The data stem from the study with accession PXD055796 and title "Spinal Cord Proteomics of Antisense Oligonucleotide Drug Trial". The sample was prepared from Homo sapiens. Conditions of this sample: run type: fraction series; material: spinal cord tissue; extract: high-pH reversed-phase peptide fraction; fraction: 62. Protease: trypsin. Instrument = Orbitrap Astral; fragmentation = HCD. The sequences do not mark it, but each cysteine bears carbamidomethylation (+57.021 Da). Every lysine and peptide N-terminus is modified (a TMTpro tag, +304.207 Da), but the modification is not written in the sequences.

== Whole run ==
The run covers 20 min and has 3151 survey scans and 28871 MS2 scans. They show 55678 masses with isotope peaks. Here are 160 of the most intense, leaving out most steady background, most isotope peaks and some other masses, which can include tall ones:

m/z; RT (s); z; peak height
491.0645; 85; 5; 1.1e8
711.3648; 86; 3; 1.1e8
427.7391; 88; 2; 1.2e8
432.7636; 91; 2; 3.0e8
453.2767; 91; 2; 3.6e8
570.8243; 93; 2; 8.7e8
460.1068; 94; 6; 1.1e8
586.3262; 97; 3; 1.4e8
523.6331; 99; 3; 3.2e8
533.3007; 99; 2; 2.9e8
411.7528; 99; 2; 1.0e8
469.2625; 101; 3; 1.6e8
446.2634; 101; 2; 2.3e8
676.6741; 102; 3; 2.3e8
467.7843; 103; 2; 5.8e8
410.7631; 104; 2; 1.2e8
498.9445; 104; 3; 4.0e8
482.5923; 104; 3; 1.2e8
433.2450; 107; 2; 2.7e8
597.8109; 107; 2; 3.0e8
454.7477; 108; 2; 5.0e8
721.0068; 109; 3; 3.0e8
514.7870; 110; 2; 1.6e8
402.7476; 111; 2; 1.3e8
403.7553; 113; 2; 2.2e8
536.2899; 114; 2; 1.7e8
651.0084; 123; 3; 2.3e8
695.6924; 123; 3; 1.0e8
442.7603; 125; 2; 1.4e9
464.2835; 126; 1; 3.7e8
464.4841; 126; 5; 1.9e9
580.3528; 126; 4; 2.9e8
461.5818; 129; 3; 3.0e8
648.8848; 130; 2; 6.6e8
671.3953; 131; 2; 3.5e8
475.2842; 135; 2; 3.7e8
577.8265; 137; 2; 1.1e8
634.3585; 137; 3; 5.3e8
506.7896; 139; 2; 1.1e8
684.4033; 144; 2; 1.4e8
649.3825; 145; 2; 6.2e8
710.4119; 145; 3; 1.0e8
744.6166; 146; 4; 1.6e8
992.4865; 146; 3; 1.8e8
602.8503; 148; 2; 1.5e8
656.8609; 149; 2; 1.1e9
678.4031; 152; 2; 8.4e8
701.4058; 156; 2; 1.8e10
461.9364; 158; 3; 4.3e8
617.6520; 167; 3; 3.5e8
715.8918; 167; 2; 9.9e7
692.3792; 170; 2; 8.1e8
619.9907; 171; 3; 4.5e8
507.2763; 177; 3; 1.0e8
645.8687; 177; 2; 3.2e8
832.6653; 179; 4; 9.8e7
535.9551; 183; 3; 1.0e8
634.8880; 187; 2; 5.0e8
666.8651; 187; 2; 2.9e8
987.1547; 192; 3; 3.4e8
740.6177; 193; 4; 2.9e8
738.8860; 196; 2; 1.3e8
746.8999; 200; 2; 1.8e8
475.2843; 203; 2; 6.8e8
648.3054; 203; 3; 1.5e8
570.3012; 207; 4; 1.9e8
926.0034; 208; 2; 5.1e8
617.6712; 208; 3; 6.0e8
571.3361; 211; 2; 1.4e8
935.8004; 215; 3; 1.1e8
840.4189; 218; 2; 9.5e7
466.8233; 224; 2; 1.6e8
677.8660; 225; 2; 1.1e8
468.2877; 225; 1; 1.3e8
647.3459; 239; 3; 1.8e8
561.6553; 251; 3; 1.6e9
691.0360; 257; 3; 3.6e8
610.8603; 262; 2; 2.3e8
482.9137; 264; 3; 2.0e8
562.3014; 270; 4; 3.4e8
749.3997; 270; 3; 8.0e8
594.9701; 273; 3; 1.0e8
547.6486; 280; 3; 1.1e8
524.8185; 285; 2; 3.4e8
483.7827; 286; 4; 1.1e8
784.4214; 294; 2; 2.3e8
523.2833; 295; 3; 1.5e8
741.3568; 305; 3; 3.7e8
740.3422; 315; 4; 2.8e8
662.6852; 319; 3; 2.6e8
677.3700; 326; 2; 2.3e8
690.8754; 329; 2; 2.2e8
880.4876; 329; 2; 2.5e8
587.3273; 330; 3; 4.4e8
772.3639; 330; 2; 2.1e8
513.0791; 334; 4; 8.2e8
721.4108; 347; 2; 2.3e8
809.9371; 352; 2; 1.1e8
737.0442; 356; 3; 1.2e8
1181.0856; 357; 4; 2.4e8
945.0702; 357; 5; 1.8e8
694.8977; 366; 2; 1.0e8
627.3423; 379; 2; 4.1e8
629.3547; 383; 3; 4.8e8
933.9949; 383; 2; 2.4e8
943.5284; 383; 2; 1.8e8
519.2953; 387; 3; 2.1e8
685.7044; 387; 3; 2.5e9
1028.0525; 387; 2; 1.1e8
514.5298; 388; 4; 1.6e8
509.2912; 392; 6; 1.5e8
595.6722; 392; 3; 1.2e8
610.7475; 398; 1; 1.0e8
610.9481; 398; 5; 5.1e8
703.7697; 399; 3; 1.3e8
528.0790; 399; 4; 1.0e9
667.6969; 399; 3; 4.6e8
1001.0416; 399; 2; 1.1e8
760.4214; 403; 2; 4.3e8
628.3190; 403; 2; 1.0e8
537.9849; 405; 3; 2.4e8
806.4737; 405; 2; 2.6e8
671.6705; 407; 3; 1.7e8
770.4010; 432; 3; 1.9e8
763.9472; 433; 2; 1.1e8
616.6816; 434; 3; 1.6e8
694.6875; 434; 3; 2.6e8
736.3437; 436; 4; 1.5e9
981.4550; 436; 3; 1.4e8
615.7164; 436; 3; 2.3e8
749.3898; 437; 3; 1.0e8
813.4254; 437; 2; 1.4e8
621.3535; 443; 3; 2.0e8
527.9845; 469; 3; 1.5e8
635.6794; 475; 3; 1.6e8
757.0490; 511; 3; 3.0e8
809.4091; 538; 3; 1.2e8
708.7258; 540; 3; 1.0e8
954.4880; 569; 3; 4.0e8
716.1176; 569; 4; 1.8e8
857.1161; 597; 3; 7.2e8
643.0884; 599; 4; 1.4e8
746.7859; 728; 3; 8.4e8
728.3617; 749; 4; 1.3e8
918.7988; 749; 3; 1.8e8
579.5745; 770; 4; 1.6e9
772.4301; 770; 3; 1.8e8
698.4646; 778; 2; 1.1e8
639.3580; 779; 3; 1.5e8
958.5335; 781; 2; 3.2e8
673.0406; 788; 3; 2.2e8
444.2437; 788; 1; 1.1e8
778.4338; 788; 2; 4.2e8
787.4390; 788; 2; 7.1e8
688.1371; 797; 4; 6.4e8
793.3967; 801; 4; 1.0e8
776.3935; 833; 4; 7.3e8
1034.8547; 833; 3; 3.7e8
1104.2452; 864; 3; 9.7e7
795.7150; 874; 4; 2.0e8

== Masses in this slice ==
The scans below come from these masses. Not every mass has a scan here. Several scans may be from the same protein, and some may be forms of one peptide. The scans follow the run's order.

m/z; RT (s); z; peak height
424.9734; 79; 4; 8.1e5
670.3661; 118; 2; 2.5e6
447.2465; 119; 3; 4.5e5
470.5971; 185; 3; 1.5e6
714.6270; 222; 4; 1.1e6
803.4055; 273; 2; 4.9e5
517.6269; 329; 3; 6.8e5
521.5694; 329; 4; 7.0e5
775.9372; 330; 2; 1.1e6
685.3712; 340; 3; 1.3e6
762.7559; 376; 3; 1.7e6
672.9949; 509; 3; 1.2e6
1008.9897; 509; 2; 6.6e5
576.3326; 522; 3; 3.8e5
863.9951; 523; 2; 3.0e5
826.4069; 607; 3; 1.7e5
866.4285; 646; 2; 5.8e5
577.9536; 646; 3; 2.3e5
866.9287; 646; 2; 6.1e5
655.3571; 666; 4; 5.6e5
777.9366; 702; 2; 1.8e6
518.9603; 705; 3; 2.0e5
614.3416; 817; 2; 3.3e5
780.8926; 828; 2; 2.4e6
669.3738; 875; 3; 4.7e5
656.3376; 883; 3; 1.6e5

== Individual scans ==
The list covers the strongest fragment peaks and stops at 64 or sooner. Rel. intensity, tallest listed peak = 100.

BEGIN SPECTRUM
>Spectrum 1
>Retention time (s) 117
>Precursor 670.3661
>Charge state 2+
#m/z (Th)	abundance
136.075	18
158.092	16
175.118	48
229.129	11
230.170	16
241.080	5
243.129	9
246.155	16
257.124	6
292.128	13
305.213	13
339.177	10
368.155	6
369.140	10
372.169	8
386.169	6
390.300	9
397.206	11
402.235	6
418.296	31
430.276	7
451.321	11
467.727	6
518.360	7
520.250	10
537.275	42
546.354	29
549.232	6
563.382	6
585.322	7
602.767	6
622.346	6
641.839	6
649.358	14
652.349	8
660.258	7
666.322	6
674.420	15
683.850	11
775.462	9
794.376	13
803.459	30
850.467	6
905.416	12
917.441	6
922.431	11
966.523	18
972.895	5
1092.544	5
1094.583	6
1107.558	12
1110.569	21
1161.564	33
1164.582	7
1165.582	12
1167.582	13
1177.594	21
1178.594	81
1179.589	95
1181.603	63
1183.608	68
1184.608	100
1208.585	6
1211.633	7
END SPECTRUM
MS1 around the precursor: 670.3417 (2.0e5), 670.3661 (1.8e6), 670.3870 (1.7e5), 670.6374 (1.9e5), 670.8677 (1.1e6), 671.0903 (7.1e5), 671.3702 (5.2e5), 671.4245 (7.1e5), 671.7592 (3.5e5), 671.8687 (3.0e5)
Matched peaks:
| m/z | ion |
|---|---|
| 175.12 | y1 +R |
| 246.16 | y2 +A |
| 537.28 | y4 +YQ |
| 666.32 | y5 +E |
| 794.38 | y6 +Q |
| 922.43 | y7 +Q |
| 418.30 | b1 +L |
| 546.35 | b2 +Q |
| 674.42 | b3 +Q |
| 803.46 | b4 +E |
| 966.52 | b5 +Y |
| 1094.58 | b6 +Q |
| 158.09 | y1-NH3 |
| 229.13 | y2-NH3 |
| 520.25 | y4-NH3 |
| 905.42 | y7-NH3 |
| 390.30 | a1 |
| 518.36 | a2 |
| 775.46 | a4 |
| 549.23 | QQEY internal |
| 136.08 | imm. Y |
| 305.21 | cleaved tag |
Candidate: LQQEYQAR (very high, 99%)

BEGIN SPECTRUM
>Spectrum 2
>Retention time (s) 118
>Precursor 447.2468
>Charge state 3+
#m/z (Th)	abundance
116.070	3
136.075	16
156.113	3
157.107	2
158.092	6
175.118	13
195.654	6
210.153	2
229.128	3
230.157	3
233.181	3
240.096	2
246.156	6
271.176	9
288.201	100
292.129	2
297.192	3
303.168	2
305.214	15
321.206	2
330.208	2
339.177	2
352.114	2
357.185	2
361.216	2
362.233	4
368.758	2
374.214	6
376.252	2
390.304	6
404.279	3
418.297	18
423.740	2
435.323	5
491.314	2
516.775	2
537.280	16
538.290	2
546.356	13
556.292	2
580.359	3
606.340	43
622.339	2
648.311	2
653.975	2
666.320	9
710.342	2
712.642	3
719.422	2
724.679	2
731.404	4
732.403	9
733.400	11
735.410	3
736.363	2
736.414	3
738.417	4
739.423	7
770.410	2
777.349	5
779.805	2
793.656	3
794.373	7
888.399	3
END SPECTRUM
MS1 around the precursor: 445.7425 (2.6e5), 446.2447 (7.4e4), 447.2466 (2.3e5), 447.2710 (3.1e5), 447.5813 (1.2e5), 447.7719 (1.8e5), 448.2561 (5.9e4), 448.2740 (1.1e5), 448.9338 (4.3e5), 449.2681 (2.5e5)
The same neutral mass as scan 1, at another charge and at about the same time. Recurring here: that scan's b1, b2, y1, y2, y4, y5 and y6.
Matched peaks:
| m/z | ion |
|---|---|
| 175.12 | y1 +R |
| 246.16 | y2 +A |
| 374.21 | y3 +Q |
| 537.28 | y4 +Y |
| 666.32 | y5 +E |
| 794.37 | y6 +Q |
| 418.30 | b1 +L |
| 546.36 | b2 +Q |
| 157.11 | y1-H2O |
| 158.09 | y1-NH3 |
| 229.13 | y2-NH3 |
| 357.19 | y3-NH3 |
| 648.31 | y5-H2O |
| 777.35 | y6-NH3 |
| 390.30 | a1 |
| 136.08 | imm. Y |
| 305.21 | cleaved tag |
Candidate: LQQEYQAR (very high, 99%)

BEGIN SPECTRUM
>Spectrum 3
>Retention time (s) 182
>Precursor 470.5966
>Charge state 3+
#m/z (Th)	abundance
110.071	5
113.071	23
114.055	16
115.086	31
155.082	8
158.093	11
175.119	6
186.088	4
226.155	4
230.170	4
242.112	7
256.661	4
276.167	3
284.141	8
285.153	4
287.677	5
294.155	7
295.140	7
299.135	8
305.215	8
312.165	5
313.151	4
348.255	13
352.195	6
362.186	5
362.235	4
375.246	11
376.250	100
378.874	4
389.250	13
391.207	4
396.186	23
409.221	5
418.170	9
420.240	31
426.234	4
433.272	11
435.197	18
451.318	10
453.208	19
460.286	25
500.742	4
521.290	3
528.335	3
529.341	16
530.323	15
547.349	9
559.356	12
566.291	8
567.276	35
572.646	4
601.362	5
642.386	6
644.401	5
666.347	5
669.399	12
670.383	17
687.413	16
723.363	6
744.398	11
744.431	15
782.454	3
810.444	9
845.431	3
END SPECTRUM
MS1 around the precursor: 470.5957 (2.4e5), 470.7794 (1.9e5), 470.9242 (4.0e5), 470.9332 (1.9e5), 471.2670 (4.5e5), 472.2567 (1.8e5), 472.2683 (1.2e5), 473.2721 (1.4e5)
Matched peaks:
| m/z | ion |
|---|---|
| 175.12 | y1 +R |
| 276.17 | y2 +T |
| 389.25 | y3 +I |
| 460.29 | y4 +A |
| 559.36 | y5 +V |
| 687.41 | y6 +Q |
| 744.43 | y7 +G |
| 420.24 | b1 +D |
| 567.28 | b2 +M[Oxidation] |
| 666.35 | b3 +V |
| 723.36 | b4 +G |
| 158.09 | y1-NH3 |
| 669.40 | y6-H2O |
| 670.38 | y6-NH3 |
| 285.15 | VGQ internal |
| 305.22 | cleaved tag |
Candidate: DM[Oxidation]VGQVAITR (very high, 99%)

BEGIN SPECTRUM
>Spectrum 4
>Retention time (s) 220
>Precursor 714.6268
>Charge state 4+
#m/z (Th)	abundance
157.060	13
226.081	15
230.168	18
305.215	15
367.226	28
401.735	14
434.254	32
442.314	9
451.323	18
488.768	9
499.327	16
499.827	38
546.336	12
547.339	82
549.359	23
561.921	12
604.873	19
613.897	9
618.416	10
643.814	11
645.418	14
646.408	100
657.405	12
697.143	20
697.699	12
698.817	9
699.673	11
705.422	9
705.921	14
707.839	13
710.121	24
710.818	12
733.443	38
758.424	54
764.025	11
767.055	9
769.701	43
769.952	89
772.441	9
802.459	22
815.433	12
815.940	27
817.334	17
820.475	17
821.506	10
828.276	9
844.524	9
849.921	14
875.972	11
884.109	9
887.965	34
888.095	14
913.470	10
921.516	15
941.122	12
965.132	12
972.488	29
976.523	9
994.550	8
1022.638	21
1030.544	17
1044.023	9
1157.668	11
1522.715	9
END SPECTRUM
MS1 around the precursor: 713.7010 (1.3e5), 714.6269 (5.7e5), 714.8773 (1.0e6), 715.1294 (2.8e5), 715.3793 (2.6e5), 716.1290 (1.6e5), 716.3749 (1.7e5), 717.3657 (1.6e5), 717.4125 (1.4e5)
Matched peaks:
| m/z | ion |
|---|---|
| 451.32 | y1 +K |
| 442.31 | y2++ +K |
| 499.83 | y3++ +D |
| 549.36 | y4++ +V |
| 657.41 | y6++ +SE |
| 758.42 | y8++ +SD |
| 815.94 | y9++ +D |
| 887.97 | y11++ +GS |
| 434.25 | b1 +E |
| 547.34 | b2 +L |
| 646.41 | b3 +V |
| 733.44 | b4 +S |
| 820.48 | b5 +S |
| 994.55 | b7 +SS |
| 604.87 | y5-H2O++ |
| 705.92 | y7-H2O++ |
| 802.46 | b5-H2O |
| 976.52 | b7-H2O |
| 618.42 | a3 |
| 710.12 | prec-H2O++++ |
| 305.22 | cleaved tag |
Candidate: ELVSSSSSGSDSDSEVDKK (very high, 99%)

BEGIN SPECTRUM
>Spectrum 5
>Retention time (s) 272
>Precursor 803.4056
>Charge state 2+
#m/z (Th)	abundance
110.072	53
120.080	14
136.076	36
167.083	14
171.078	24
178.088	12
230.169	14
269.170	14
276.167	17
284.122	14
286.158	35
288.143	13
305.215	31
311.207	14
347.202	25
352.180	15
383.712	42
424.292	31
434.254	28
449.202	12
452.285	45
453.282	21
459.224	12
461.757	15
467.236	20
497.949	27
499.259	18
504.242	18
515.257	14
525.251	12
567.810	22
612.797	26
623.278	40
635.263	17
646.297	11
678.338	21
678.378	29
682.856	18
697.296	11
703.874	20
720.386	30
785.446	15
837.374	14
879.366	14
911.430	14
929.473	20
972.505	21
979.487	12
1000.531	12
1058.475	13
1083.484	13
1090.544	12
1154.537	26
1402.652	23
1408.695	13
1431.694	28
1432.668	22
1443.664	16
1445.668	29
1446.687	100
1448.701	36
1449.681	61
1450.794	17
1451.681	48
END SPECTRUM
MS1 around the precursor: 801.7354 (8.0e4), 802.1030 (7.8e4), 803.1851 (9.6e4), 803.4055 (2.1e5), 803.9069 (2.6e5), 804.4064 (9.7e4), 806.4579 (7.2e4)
Matched peaks:
| m/z | ion |
|---|---|
| 276.17 | y2 +TR |
| 347.20 | y3 +A |
| 678.34 | y6 +TTE |
| 1154.54 | y10 |
| 452.29 | b1 +F |
| 678.38 | b3 +PE |
| 1431.69 | b10 |
| 459.22 | y4-NH3 |
| 424.29 | a1 |
| 120.08 | imm. F |
| 136.08 | imm. Y |
| 305.22 | cleaved tag |
Candidate: FPESYTTEATR (very high, 99%)

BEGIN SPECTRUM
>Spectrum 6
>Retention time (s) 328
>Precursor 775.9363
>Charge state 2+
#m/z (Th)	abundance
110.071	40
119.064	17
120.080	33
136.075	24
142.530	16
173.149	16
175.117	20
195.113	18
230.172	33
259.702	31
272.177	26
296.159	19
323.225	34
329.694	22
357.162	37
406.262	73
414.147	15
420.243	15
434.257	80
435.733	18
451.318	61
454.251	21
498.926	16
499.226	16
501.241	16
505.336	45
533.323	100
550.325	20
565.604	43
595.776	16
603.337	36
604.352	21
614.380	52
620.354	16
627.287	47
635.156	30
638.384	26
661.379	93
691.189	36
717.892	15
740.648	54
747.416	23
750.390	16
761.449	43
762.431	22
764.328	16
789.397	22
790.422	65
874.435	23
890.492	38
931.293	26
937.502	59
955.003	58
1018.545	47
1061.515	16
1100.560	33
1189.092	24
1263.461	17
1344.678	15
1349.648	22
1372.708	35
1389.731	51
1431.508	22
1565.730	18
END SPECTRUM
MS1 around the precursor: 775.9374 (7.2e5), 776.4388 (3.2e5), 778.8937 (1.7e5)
Matched peaks:
| m/z | ion |
|---|---|
| 451.32 | y1 +K |
| 614.38 | y2 +Y |
| 761.45 | y3 +F |
| 890.49 | y4 +E |
| 1018.55 | y5 +Q |
| 434.26 | b1 +E |
| 533.32 | b2 +V |
| 661.38 | b3 +Q |
| 790.42 | b4 +E |
| 1100.56 | b6 +FY |
| 406.26 | a1 |
| 762.43 | a4 |
| 120.08 | imm. F |
| 136.08 | imm. Y |
Candidate: EVQEFYK (very high, 99%)

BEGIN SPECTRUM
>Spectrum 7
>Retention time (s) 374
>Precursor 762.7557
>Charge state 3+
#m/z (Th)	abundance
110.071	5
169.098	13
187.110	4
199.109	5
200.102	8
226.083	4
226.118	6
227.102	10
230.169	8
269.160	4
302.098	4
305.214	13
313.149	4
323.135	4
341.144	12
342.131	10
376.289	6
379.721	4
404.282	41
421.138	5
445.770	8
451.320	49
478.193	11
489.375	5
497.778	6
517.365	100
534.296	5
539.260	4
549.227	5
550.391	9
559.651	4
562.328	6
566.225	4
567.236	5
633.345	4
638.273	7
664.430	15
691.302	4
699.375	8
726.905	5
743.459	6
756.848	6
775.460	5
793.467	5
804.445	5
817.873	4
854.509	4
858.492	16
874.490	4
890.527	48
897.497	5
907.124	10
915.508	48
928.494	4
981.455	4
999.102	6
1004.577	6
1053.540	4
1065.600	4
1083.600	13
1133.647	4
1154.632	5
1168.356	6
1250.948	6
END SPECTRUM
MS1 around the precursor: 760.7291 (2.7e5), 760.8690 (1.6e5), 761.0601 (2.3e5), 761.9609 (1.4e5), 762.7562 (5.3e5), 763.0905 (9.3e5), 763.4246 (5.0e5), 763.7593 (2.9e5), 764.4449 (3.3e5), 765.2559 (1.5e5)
Matched peaks:
| m/z | ion |
|---|---|
| 451.32 | y1 +K |
| 550.39 | y2 +V |
| 664.43 | y3 +N |
| 793.47 | y4 +E |
| 890.53 | y5 +P |
| 445.77 | y5++ |
| 1004.58 | y6 +N |
| 404.28 | b1 +V |
| 517.37 | b2 +I |
| 743.46 | b4 +PE |
| 858.49 | b5 +D |
| 915.51 | b6 +G |
| 1083.60 | b8 +PA |
| 1154.63 | b9 +A |
| 775.46 | y4-H2O |
| 897.50 | b6-H2O |
| 1065.60 | b8-H2O |
| 376.29 | a1 |
| 489.38 | a2 |
| 169.10 | PA internal |
| 199.11 | PE-CO internal |
| 200.10 | AQ internal |
| 226.12 | GPA internal |
| 227.10 | PE internal |
| 302.10 | EDG internal |
| 323.14 | NPE-H2O internal |
| 341.14 | NPE internal |
| 342.13 | PED internal |
| 567.24 | PEDGPA internal |
| 305.21 | cleaved tag |
Candidate: VIPEDGPAAQNPENVK (very high, 99%)

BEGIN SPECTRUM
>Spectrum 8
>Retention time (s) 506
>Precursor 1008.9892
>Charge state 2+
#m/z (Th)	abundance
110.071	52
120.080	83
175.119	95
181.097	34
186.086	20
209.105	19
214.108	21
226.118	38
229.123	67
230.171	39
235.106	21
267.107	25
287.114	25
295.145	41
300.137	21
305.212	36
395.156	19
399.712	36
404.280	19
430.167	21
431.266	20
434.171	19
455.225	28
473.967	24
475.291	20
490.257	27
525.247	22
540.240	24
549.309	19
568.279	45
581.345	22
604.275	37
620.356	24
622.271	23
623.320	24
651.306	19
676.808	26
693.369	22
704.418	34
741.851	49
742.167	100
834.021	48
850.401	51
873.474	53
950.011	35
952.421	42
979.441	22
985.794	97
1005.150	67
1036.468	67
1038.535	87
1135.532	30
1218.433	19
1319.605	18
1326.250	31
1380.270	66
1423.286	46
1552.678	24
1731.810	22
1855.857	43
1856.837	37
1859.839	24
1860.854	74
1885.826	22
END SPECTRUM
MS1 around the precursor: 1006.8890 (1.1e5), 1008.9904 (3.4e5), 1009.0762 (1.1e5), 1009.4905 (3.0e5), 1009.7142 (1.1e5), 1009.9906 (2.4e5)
Matched peaks:
| m/z | ion |
|---|---|
| 175.12 | y1 +R |
| 1038.54 | y9 |
| 651.31 | b3 +GEC |
| 850.40 | b5 +QA |
| 979.44 | b6 +E |
| 1036.47 | b7 +G |
| 1135.53 | b8 +V |
| 604.28 | y5-H2O |
| 623.32 | a3 |
| 120.08 | imm. F |
| 305.21 | cleaved tag |
Candidate: GECQAEGVLFFQGDR (high, 90%)

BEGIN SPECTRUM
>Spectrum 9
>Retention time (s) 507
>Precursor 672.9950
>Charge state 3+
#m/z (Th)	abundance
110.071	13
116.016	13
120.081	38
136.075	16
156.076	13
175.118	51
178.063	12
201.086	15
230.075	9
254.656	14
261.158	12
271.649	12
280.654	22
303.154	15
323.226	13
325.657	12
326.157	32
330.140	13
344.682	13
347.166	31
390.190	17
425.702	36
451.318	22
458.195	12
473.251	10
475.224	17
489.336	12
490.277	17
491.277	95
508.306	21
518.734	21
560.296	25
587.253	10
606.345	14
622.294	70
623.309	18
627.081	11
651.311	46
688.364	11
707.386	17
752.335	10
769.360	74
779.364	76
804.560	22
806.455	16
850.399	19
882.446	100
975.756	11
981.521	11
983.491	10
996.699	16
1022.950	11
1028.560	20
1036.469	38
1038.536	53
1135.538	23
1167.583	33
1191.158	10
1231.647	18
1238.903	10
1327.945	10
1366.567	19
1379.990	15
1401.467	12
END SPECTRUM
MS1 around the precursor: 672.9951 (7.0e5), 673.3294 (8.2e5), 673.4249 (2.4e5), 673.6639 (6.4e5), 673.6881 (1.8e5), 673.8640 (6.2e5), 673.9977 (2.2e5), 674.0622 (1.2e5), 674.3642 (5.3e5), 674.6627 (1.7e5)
The same neutral mass as scan 8, at another charge and at about the same time. Shared peaks include that scan's b3, b5, b7, b8, y1 and y9.
Matched peaks:
| m/z | ion |
|---|---|
| 175.12 | y1 +R |
| 347.17 | y3 +GD |
| 475.22 | y4 +Q |
| 622.29 | y5 +F |
| 769.36 | y6 +F |
| 882.45 | y7 +L |
| 981.52 | y8 +V |
| 1038.54 | y9 +G |
| 1167.58 | y10 +E |
| 491.28 | b2 +GE |
| 651.31 | b3 +C |
| 779.36 | b4 +Q |
| 850.40 | b5 +A |
| 1036.47 | b7 +EG |
| 1135.54 | b8 +V |
| 330.14 | y3-NH3 |
| 458.20 | y4-NH3 |
| 752.34 | y6-NH3 |
| 623.31 | a3 |
| 201.09 | AE internal |
| 261.16 | LF internal |
| 120.08 | imm. F |
Candidate: GECQAEGVLFFQGDR (very high, 99%)

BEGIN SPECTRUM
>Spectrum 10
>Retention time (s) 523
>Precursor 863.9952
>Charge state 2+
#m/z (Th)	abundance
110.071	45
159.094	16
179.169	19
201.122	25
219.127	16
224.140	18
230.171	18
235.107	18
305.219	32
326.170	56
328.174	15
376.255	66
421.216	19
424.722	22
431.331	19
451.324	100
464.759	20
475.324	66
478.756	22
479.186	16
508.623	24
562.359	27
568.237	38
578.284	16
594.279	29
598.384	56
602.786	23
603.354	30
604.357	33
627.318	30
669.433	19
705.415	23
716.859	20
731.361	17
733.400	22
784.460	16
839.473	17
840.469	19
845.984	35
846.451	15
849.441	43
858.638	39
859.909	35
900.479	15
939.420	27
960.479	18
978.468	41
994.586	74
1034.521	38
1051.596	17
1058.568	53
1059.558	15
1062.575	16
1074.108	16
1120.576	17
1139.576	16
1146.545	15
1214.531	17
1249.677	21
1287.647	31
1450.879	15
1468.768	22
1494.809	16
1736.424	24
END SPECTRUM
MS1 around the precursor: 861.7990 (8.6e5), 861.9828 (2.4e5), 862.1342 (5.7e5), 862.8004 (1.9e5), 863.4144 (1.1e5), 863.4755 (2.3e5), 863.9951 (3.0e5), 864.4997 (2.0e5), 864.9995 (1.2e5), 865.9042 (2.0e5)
Matched peaks:
| m/z | ion |
|---|---|
| 451.32 | y1 +K |
| 598.38 | y2 +F |
| 669.43 | y3 +A |
| 784.46 | y4 +N[Deamidated] |
| 994.59 | y6 +PL |
| 376.26 | b1 +A |
| 475.32 | b2 +V |
| 604.36 | b3 +E |
| 733.40 | b4 +E |
| 1058.57 | b7 +PLN[Deamidated] |
| 705.42 | a4 |
| 326.17 | PLN[Deamidated] internal |
Candidate: AVEEPLN[Deamidated]AFK (very high, 99%)

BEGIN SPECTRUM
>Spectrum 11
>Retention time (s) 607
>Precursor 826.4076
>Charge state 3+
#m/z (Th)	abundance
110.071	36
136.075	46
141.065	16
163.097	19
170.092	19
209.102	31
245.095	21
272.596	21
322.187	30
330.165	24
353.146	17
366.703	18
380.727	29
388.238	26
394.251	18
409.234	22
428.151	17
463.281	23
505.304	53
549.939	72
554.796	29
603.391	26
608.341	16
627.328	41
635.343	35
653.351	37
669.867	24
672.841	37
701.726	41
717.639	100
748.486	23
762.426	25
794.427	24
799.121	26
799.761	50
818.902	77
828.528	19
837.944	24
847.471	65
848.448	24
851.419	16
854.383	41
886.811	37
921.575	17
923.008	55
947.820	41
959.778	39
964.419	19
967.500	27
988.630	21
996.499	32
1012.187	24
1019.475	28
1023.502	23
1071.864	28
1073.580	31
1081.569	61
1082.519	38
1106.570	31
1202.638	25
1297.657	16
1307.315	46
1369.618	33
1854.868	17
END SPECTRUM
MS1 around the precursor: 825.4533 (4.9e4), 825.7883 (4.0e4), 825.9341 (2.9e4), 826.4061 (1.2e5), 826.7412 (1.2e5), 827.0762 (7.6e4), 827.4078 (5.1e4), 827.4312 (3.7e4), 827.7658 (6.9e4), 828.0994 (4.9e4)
Matched peaks:
| m/z | ion |
|---|---|
| 322.19 | y2 +FR |
| 1369.62 | y11 |
| 635.34 | b3 +CLG |
| 554.80 | b8++ |
| 110.07 | imm. H |
Candidate: CLGPPAAHSLSEEMELEFR (low, 60%)

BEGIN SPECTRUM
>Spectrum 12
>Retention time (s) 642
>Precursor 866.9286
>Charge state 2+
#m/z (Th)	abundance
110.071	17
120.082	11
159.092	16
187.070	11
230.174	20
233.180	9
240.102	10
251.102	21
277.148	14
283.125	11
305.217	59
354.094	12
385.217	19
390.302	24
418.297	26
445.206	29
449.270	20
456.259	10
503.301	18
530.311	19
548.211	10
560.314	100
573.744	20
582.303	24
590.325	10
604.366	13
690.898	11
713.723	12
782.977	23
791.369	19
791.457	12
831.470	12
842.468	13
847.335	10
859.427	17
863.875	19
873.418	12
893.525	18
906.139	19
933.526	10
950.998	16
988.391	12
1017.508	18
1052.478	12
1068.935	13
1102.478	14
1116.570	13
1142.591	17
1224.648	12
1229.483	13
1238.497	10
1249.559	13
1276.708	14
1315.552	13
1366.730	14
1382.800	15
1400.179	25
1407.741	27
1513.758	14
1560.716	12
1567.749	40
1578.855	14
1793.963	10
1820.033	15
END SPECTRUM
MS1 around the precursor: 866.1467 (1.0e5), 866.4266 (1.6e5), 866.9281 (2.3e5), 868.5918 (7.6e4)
Matched peaks:
| m/z | ion |
|---|---|
| 503.30 | y4 |
| 560.31 | y5 +G |
| 1052.48 | y9 |
| 418.30 | b1 +I |
| 385.22 | y3-NH3 |
| 390.30 | a1 |
| 120.08 | imm. F |
| 305.22 | cleaved tag |
Candidate: IFDFDDDGTLNR selected as M+1 (low, 50%)

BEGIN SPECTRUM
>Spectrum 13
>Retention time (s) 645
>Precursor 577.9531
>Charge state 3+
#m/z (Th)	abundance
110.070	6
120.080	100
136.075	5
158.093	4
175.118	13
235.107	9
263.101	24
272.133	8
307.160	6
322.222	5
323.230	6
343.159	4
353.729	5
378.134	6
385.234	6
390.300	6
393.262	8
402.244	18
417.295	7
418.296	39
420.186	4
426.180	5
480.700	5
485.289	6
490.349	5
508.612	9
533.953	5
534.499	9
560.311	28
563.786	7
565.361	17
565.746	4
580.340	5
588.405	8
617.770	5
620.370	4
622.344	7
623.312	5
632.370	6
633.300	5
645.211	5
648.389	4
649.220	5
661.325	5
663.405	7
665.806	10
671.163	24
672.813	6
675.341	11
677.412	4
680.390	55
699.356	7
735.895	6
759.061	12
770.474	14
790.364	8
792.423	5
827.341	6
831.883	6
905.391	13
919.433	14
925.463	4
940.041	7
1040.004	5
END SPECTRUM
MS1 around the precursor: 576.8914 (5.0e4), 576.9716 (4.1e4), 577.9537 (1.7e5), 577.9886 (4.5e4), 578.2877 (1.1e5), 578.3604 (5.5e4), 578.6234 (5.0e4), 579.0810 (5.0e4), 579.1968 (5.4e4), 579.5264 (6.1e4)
Matched peaks:
| m/z | ion |
|---|---|
| 175.12 | y1 +R |
| 402.24 | y3 +LN |
| 560.31 | y5 +GT |
| 675.34 | y6 +D |
| 790.36 | y7 +D |
| 905.39 | y8 +D |
| 418.30 | b1 +I |
| 565.36 | b2 +F |
| 680.39 | b3 +D |
| 158.09 | y1-NH3 |
| 272.13 | y2-NH3 |
| 390.30 | a1 |
| 235.11 | FD-CO internal |
| 263.10 | FD internal |
| 120.08 | imm. F |
Candidate: IFDFDDDGTLNR (very high, 99%)

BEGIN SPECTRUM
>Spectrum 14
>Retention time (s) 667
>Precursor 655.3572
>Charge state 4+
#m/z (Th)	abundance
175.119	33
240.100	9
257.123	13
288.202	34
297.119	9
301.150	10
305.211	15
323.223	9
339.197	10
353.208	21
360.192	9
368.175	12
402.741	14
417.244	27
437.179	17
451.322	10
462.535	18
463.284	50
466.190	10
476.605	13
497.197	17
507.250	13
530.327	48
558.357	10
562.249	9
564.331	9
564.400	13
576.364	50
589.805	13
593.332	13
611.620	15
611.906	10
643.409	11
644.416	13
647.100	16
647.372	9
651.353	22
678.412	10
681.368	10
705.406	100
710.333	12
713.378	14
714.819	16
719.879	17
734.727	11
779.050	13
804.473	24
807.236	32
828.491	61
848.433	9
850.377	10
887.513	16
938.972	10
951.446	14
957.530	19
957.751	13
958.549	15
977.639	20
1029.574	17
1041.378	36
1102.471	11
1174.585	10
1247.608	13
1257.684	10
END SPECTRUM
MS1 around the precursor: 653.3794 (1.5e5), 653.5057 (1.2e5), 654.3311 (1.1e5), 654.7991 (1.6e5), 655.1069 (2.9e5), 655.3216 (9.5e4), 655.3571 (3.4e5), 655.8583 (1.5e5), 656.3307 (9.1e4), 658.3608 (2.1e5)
Matched peaks:
| m/z | ion |
|---|---|
| 175.12 | y1 +R |
| 288.20 | y2 +L |
| 417.24 | y3 +E |
| 530.33 | y4 +L |
| 643.41 | y5 +L |
| 828.49 | y7 +GQ |
| 957.53 | y8 +E |
| 1257.68 | y11 +TQA |
| 463.28 | b2 +AS |
| 576.36 | b3 +L |
| 705.41 | b4 +E |
| 804.47 | b5 +V |
| 719.88 | y13-H2O++ |
| 848.43 | y15-NH3++ |
| 558.36 | b3-H2O |
| 887.51 | b6-H2O |
| 257.12 | QQ internal |
| 301.15 | QAT internal |
| 305.21 | cleaved tag |
| 644.42 | y5 M+1 |
Candidate: ASLEVTQQQATQAEGQLLELR selected as M+1 (very high, 99%)

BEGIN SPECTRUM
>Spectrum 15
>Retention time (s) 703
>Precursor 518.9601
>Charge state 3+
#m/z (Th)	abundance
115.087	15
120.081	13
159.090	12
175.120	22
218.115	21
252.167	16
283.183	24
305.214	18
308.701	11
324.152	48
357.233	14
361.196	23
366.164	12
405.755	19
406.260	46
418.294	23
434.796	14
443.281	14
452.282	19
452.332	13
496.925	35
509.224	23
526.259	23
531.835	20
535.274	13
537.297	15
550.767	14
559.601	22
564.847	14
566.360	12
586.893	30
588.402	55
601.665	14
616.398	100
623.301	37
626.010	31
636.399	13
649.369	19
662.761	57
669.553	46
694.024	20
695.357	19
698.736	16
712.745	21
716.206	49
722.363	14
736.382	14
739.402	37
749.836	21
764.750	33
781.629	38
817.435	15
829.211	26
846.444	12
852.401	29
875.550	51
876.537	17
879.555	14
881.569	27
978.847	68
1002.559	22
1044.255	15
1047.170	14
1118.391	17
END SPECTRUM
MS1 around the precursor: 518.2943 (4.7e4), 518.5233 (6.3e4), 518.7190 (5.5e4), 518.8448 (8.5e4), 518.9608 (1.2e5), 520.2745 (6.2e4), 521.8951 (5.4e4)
Matched peaks:
| m/z | ion |
|---|---|
| 218.12 | y2 +QA |
| 406.26 | b1 +T |
| 616.40 | b3 +PL |
| 588.40 | a3 |
| 305.21 | cleaved tag |
Candidate: TPLPPELADVQA (high, 90%)

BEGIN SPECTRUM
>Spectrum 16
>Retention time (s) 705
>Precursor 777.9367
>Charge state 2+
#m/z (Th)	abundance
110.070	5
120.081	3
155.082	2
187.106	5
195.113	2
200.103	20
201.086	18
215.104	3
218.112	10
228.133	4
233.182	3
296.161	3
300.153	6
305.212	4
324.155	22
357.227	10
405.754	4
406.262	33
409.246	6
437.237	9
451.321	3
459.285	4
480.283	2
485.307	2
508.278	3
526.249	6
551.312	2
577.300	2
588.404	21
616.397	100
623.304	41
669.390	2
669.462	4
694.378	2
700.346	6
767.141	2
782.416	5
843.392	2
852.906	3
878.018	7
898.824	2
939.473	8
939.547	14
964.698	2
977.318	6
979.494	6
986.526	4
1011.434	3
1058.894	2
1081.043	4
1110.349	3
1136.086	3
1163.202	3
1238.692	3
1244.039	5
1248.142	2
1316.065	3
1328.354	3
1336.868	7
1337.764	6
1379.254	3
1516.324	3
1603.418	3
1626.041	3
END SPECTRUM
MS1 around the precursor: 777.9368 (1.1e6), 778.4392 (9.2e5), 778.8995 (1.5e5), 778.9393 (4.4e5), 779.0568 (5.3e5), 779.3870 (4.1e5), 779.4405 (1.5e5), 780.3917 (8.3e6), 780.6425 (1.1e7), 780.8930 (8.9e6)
The same neutral mass as scan 15, at another charge and at about the same time. Recurring here: scan 15's b1, b3 and y2.
Matched peaks:
| m/z | ion |
|---|---|
| 218.11 | y2 +QA |
| 939.47 | y9 |
| 406.26 | b1 +T |
| 616.40 | b3 +PL |
| 939.55 | b6 +PPE |
| 1238.69 | b9 +LAD |
| 1337.76 | b10 +V |
| 200.10 | y2-H2O |
| 201.09 | y2-NH3 |
| 300.15 | y3-NH3 |
| 485.31 | b2-H2O |
| 588.40 | a3 |
| 187.11 | DV-CO internal |
| 195.11 | PP internal |
| 215.10 | DV internal |
| 228.13 | VQ internal |
| 324.16 | PPE internal |
| 437.24 | LPPE internal |
| 508.28 | PPELA internal |
| 526.25 | PELAD internal |
| 623.30 | PPELAD internal |
| 305.21 | cleaved tag |
Candidate: TPLPPELADVQA (high, 90%)

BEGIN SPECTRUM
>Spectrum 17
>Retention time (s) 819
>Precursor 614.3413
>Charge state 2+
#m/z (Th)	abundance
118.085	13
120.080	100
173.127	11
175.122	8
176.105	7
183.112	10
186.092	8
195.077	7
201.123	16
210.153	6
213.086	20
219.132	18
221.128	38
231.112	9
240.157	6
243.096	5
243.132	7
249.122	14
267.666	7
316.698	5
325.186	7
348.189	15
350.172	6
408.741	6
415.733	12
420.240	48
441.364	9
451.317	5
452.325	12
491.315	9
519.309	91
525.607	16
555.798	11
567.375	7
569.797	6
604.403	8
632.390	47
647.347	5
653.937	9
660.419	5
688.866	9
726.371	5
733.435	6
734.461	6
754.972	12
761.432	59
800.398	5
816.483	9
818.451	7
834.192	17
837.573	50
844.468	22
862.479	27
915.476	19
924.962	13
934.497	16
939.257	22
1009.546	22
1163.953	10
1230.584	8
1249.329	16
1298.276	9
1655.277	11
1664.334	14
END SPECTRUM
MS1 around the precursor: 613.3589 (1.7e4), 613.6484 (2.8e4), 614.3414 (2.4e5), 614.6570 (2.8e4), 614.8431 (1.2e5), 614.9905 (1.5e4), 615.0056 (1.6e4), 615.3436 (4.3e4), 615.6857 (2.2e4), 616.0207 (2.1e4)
Matched peaks:
| m/z | ion |
|---|---|
| 118.09 | y1 +V |
| 219.13 | y2 +T |
| 420.24 | b1 +D |
| 519.31 | b2 +V |
| 632.39 | b3 +L |
| 761.43 | b4 +E |
| 862.48 | b5 +T |
| 1009.55 | b6 +F |
| 201.12 | y2-H2O |
| 348.19 | y3-H2O |
| 844.47 | b5-H2O |
| 491.32 | a2 |
| 733.44 | a4 |
| 221.13 | TF-CO internal |
| 231.11 | TF-H2O internal |
| 243.13 | LE internal |
| 249.12 | TF internal |
| 350.17 | TFT internal |
| 120.08 | imm. F |
Candidate: DVLETFTV (very high, 99%)

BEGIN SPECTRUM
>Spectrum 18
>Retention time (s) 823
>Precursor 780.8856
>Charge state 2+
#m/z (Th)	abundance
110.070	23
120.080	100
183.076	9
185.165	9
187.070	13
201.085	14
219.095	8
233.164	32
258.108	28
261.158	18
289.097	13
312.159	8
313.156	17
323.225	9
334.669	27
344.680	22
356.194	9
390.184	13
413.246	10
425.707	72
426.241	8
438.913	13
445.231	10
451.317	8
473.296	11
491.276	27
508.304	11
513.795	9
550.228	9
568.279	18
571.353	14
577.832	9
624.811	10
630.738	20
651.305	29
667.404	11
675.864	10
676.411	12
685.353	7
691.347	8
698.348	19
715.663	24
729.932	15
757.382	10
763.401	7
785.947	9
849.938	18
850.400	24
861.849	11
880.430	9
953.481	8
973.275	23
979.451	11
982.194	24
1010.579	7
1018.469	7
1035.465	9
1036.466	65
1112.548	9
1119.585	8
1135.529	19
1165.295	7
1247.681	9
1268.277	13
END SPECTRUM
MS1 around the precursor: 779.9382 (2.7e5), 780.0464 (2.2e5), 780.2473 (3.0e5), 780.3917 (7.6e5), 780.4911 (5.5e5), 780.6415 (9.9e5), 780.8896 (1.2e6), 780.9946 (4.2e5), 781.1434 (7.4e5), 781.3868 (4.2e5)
Compared with scan 9, this peptide measures about 456.21 Da lighter. Shared peaks include scan 9's b2, b3, b5, b7 and b8. Shifted by that mass: scan 9's y6 to 313.16 (y2 here), y7 to 426.24 (y3 here).
Matched peaks:
| m/z | ion |
|---|---|
| 313.16 | y2 +FF |
| 426.24 | y3 +L |
| 491.28 | b2 +GE |
| 651.31 | b3 +C |
| 850.40 | b5 +QA |
| 979.45 | b6 +E |
| 1036.47 | b7 +G |
| 1135.53 | b8 +V |
| 1018.47 | b7-H2O |
| 258.11 | AEG internal |
| 120.08 | imm. F |
Candidate: GECQAEGVLFF (very high, 99%)

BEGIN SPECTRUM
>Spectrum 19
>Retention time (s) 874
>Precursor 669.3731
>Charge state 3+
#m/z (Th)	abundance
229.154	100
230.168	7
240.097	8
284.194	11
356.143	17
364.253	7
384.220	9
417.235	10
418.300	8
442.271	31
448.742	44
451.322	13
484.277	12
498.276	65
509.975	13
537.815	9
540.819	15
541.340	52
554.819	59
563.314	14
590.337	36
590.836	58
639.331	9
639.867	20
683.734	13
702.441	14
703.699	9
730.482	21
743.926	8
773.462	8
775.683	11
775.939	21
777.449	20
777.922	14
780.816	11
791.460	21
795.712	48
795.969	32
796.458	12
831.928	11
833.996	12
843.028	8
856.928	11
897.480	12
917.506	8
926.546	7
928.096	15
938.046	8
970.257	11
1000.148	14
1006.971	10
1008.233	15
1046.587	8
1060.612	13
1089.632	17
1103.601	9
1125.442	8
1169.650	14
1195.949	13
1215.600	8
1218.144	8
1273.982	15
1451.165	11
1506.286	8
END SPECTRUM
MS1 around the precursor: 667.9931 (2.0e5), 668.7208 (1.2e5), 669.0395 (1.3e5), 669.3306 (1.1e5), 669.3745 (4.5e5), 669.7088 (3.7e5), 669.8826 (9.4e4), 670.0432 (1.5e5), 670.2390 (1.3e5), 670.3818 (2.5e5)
Matched peaks:
| m/z | ion |
|---|---|
| 229.15 | y2 +PI |
| 442.27 | b1 +H |
| 541.34 | b2 +V |
| 384.22 | b4++ +PE |
| 448.74 | b5++ +E |
| 498.28 | b6++ +V |
| 554.82 | b7++ +L |
| 590.34 | b8++ +A |
| 639.87 | b9++ +V |
| 284.19 | VLA internal |
| 356.14 | PEE internal |
| 639.33 | PEEVLA internal |
Candidate: HVPEEVLAVLEQEPI (very high, 99%)

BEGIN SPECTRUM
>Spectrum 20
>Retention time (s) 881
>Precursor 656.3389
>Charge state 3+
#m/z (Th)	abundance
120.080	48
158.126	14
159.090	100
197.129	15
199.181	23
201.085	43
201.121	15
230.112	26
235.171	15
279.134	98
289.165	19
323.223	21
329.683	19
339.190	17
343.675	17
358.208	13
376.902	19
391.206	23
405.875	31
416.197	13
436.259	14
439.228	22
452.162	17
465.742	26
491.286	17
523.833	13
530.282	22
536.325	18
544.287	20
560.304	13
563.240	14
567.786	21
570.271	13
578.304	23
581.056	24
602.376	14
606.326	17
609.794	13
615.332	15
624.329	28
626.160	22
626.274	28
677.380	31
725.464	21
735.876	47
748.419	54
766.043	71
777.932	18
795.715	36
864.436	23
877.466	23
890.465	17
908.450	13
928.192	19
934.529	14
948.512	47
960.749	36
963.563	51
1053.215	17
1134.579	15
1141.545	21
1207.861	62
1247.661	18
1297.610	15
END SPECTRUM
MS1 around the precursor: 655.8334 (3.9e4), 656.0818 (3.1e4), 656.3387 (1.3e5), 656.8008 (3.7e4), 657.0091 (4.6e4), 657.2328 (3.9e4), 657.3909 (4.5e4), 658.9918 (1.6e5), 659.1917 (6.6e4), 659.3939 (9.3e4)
Matched peaks:
| m/z | ion |
|---|---|
| 279.13 | y2 +PY |
| 491.29 | b2 +DA |
| 578.30 | b3 +S |
| 677.38 | b4 +V |
| 748.42 | b5 +A |
| 877.47 | b6 +E |
| 948.51 | b7 +A |
| 1134.58 | b8 +W |
| 1247.66 | b9 +L |
| 560.30 | b3-H2O |
| 159.09 | imm. W |
Candidate: DASVAEAWLIAQEPY (very high, 99%)

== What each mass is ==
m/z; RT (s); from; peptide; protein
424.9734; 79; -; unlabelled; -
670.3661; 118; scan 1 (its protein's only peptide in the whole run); LQQEYQAR; MIF4GD (rests on one peptide)
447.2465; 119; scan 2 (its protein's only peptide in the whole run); LQQEYQAR; MIF4GD (rests on one peptide)
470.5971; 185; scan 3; DM[Oxidation]VGQVAITR; OGDH
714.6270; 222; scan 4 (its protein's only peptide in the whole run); ELVSSSSSGSDSDSEVDKK; SUB1 (rests on one peptide)
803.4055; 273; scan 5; FPESYTTEATR; BLMH
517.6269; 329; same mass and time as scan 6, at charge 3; EVQEFYK; CD9
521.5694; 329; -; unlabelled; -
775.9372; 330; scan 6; EVQEFYK; CD9
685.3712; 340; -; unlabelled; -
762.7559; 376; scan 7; VIPEDGPAAQNPENVK; OGDH
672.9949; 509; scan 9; GECQAEGVLFFQGDR; HPX
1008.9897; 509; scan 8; GECQAEGVLFFQGDR; HPX
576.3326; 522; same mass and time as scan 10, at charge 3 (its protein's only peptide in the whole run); AVEEPLN[Deamidated]AFK; CD47 (rests on one peptide)
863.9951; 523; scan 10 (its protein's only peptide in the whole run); AVEEPLN[Deamidated]AFK; CD47 (rests on one peptide)
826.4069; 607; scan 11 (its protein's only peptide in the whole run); CLGPPAAHSLSEEMELEFR (uncertain); P3H1, if the peptide is right (rests on one peptide)
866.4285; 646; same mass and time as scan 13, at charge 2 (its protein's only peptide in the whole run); IFDFDDDGTLNR; CIB1 (rests on one peptide)
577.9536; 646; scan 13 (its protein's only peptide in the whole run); IFDFDDDGTLNR; CIB1 (rests on one peptide)
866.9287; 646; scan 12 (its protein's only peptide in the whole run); IFDFDDDGTLNR selected as M+1 (only a guess); CIB1, if the peptide is right (rests on one peptide)
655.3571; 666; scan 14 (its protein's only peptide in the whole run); ASLEVTQQQATQAEGQLLELR selected as M+1; TRIM65 (rests on one peptide)
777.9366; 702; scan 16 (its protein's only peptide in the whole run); TPLPPELADVQA; ZNF706 (rests on one peptide)
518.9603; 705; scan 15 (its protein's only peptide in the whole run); TPLPPELADVQA; ZNF706 (rests on one peptide)
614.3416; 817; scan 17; DVLETFTV; CD9
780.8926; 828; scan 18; GECQAEGVLFF; HPX
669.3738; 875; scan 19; HVPEEVLAVLEQEPI; BLMH
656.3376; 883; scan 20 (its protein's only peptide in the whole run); DASVAEAWLIAQEPY; SPTB (rests on one peptide)

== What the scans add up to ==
- Scans 3 and 7: 2 peptides of 2-oxoglutarate dehydrogenase complex component E1 (OGDH, Q02218). These scans cover residues 884-899 and 920-929 of its 1023 residues.
- Scans 5 and 19: 2 peptides of Bleomycin hydrolase (BLMH, Q13867). These scans cover residues 165-175 and 428-442 of its 455 residues.
- Scans 6 and 17: 2 peptides of CD9 antigen (CD9, P21926). These scans cover residues 120-126 and 171-178 of its 228 residues.
- Scans 8, 9 and 18: 2 peptides of Hemopexin (HPX, P02790). These scans cover residues 152-166 of its 462 residues.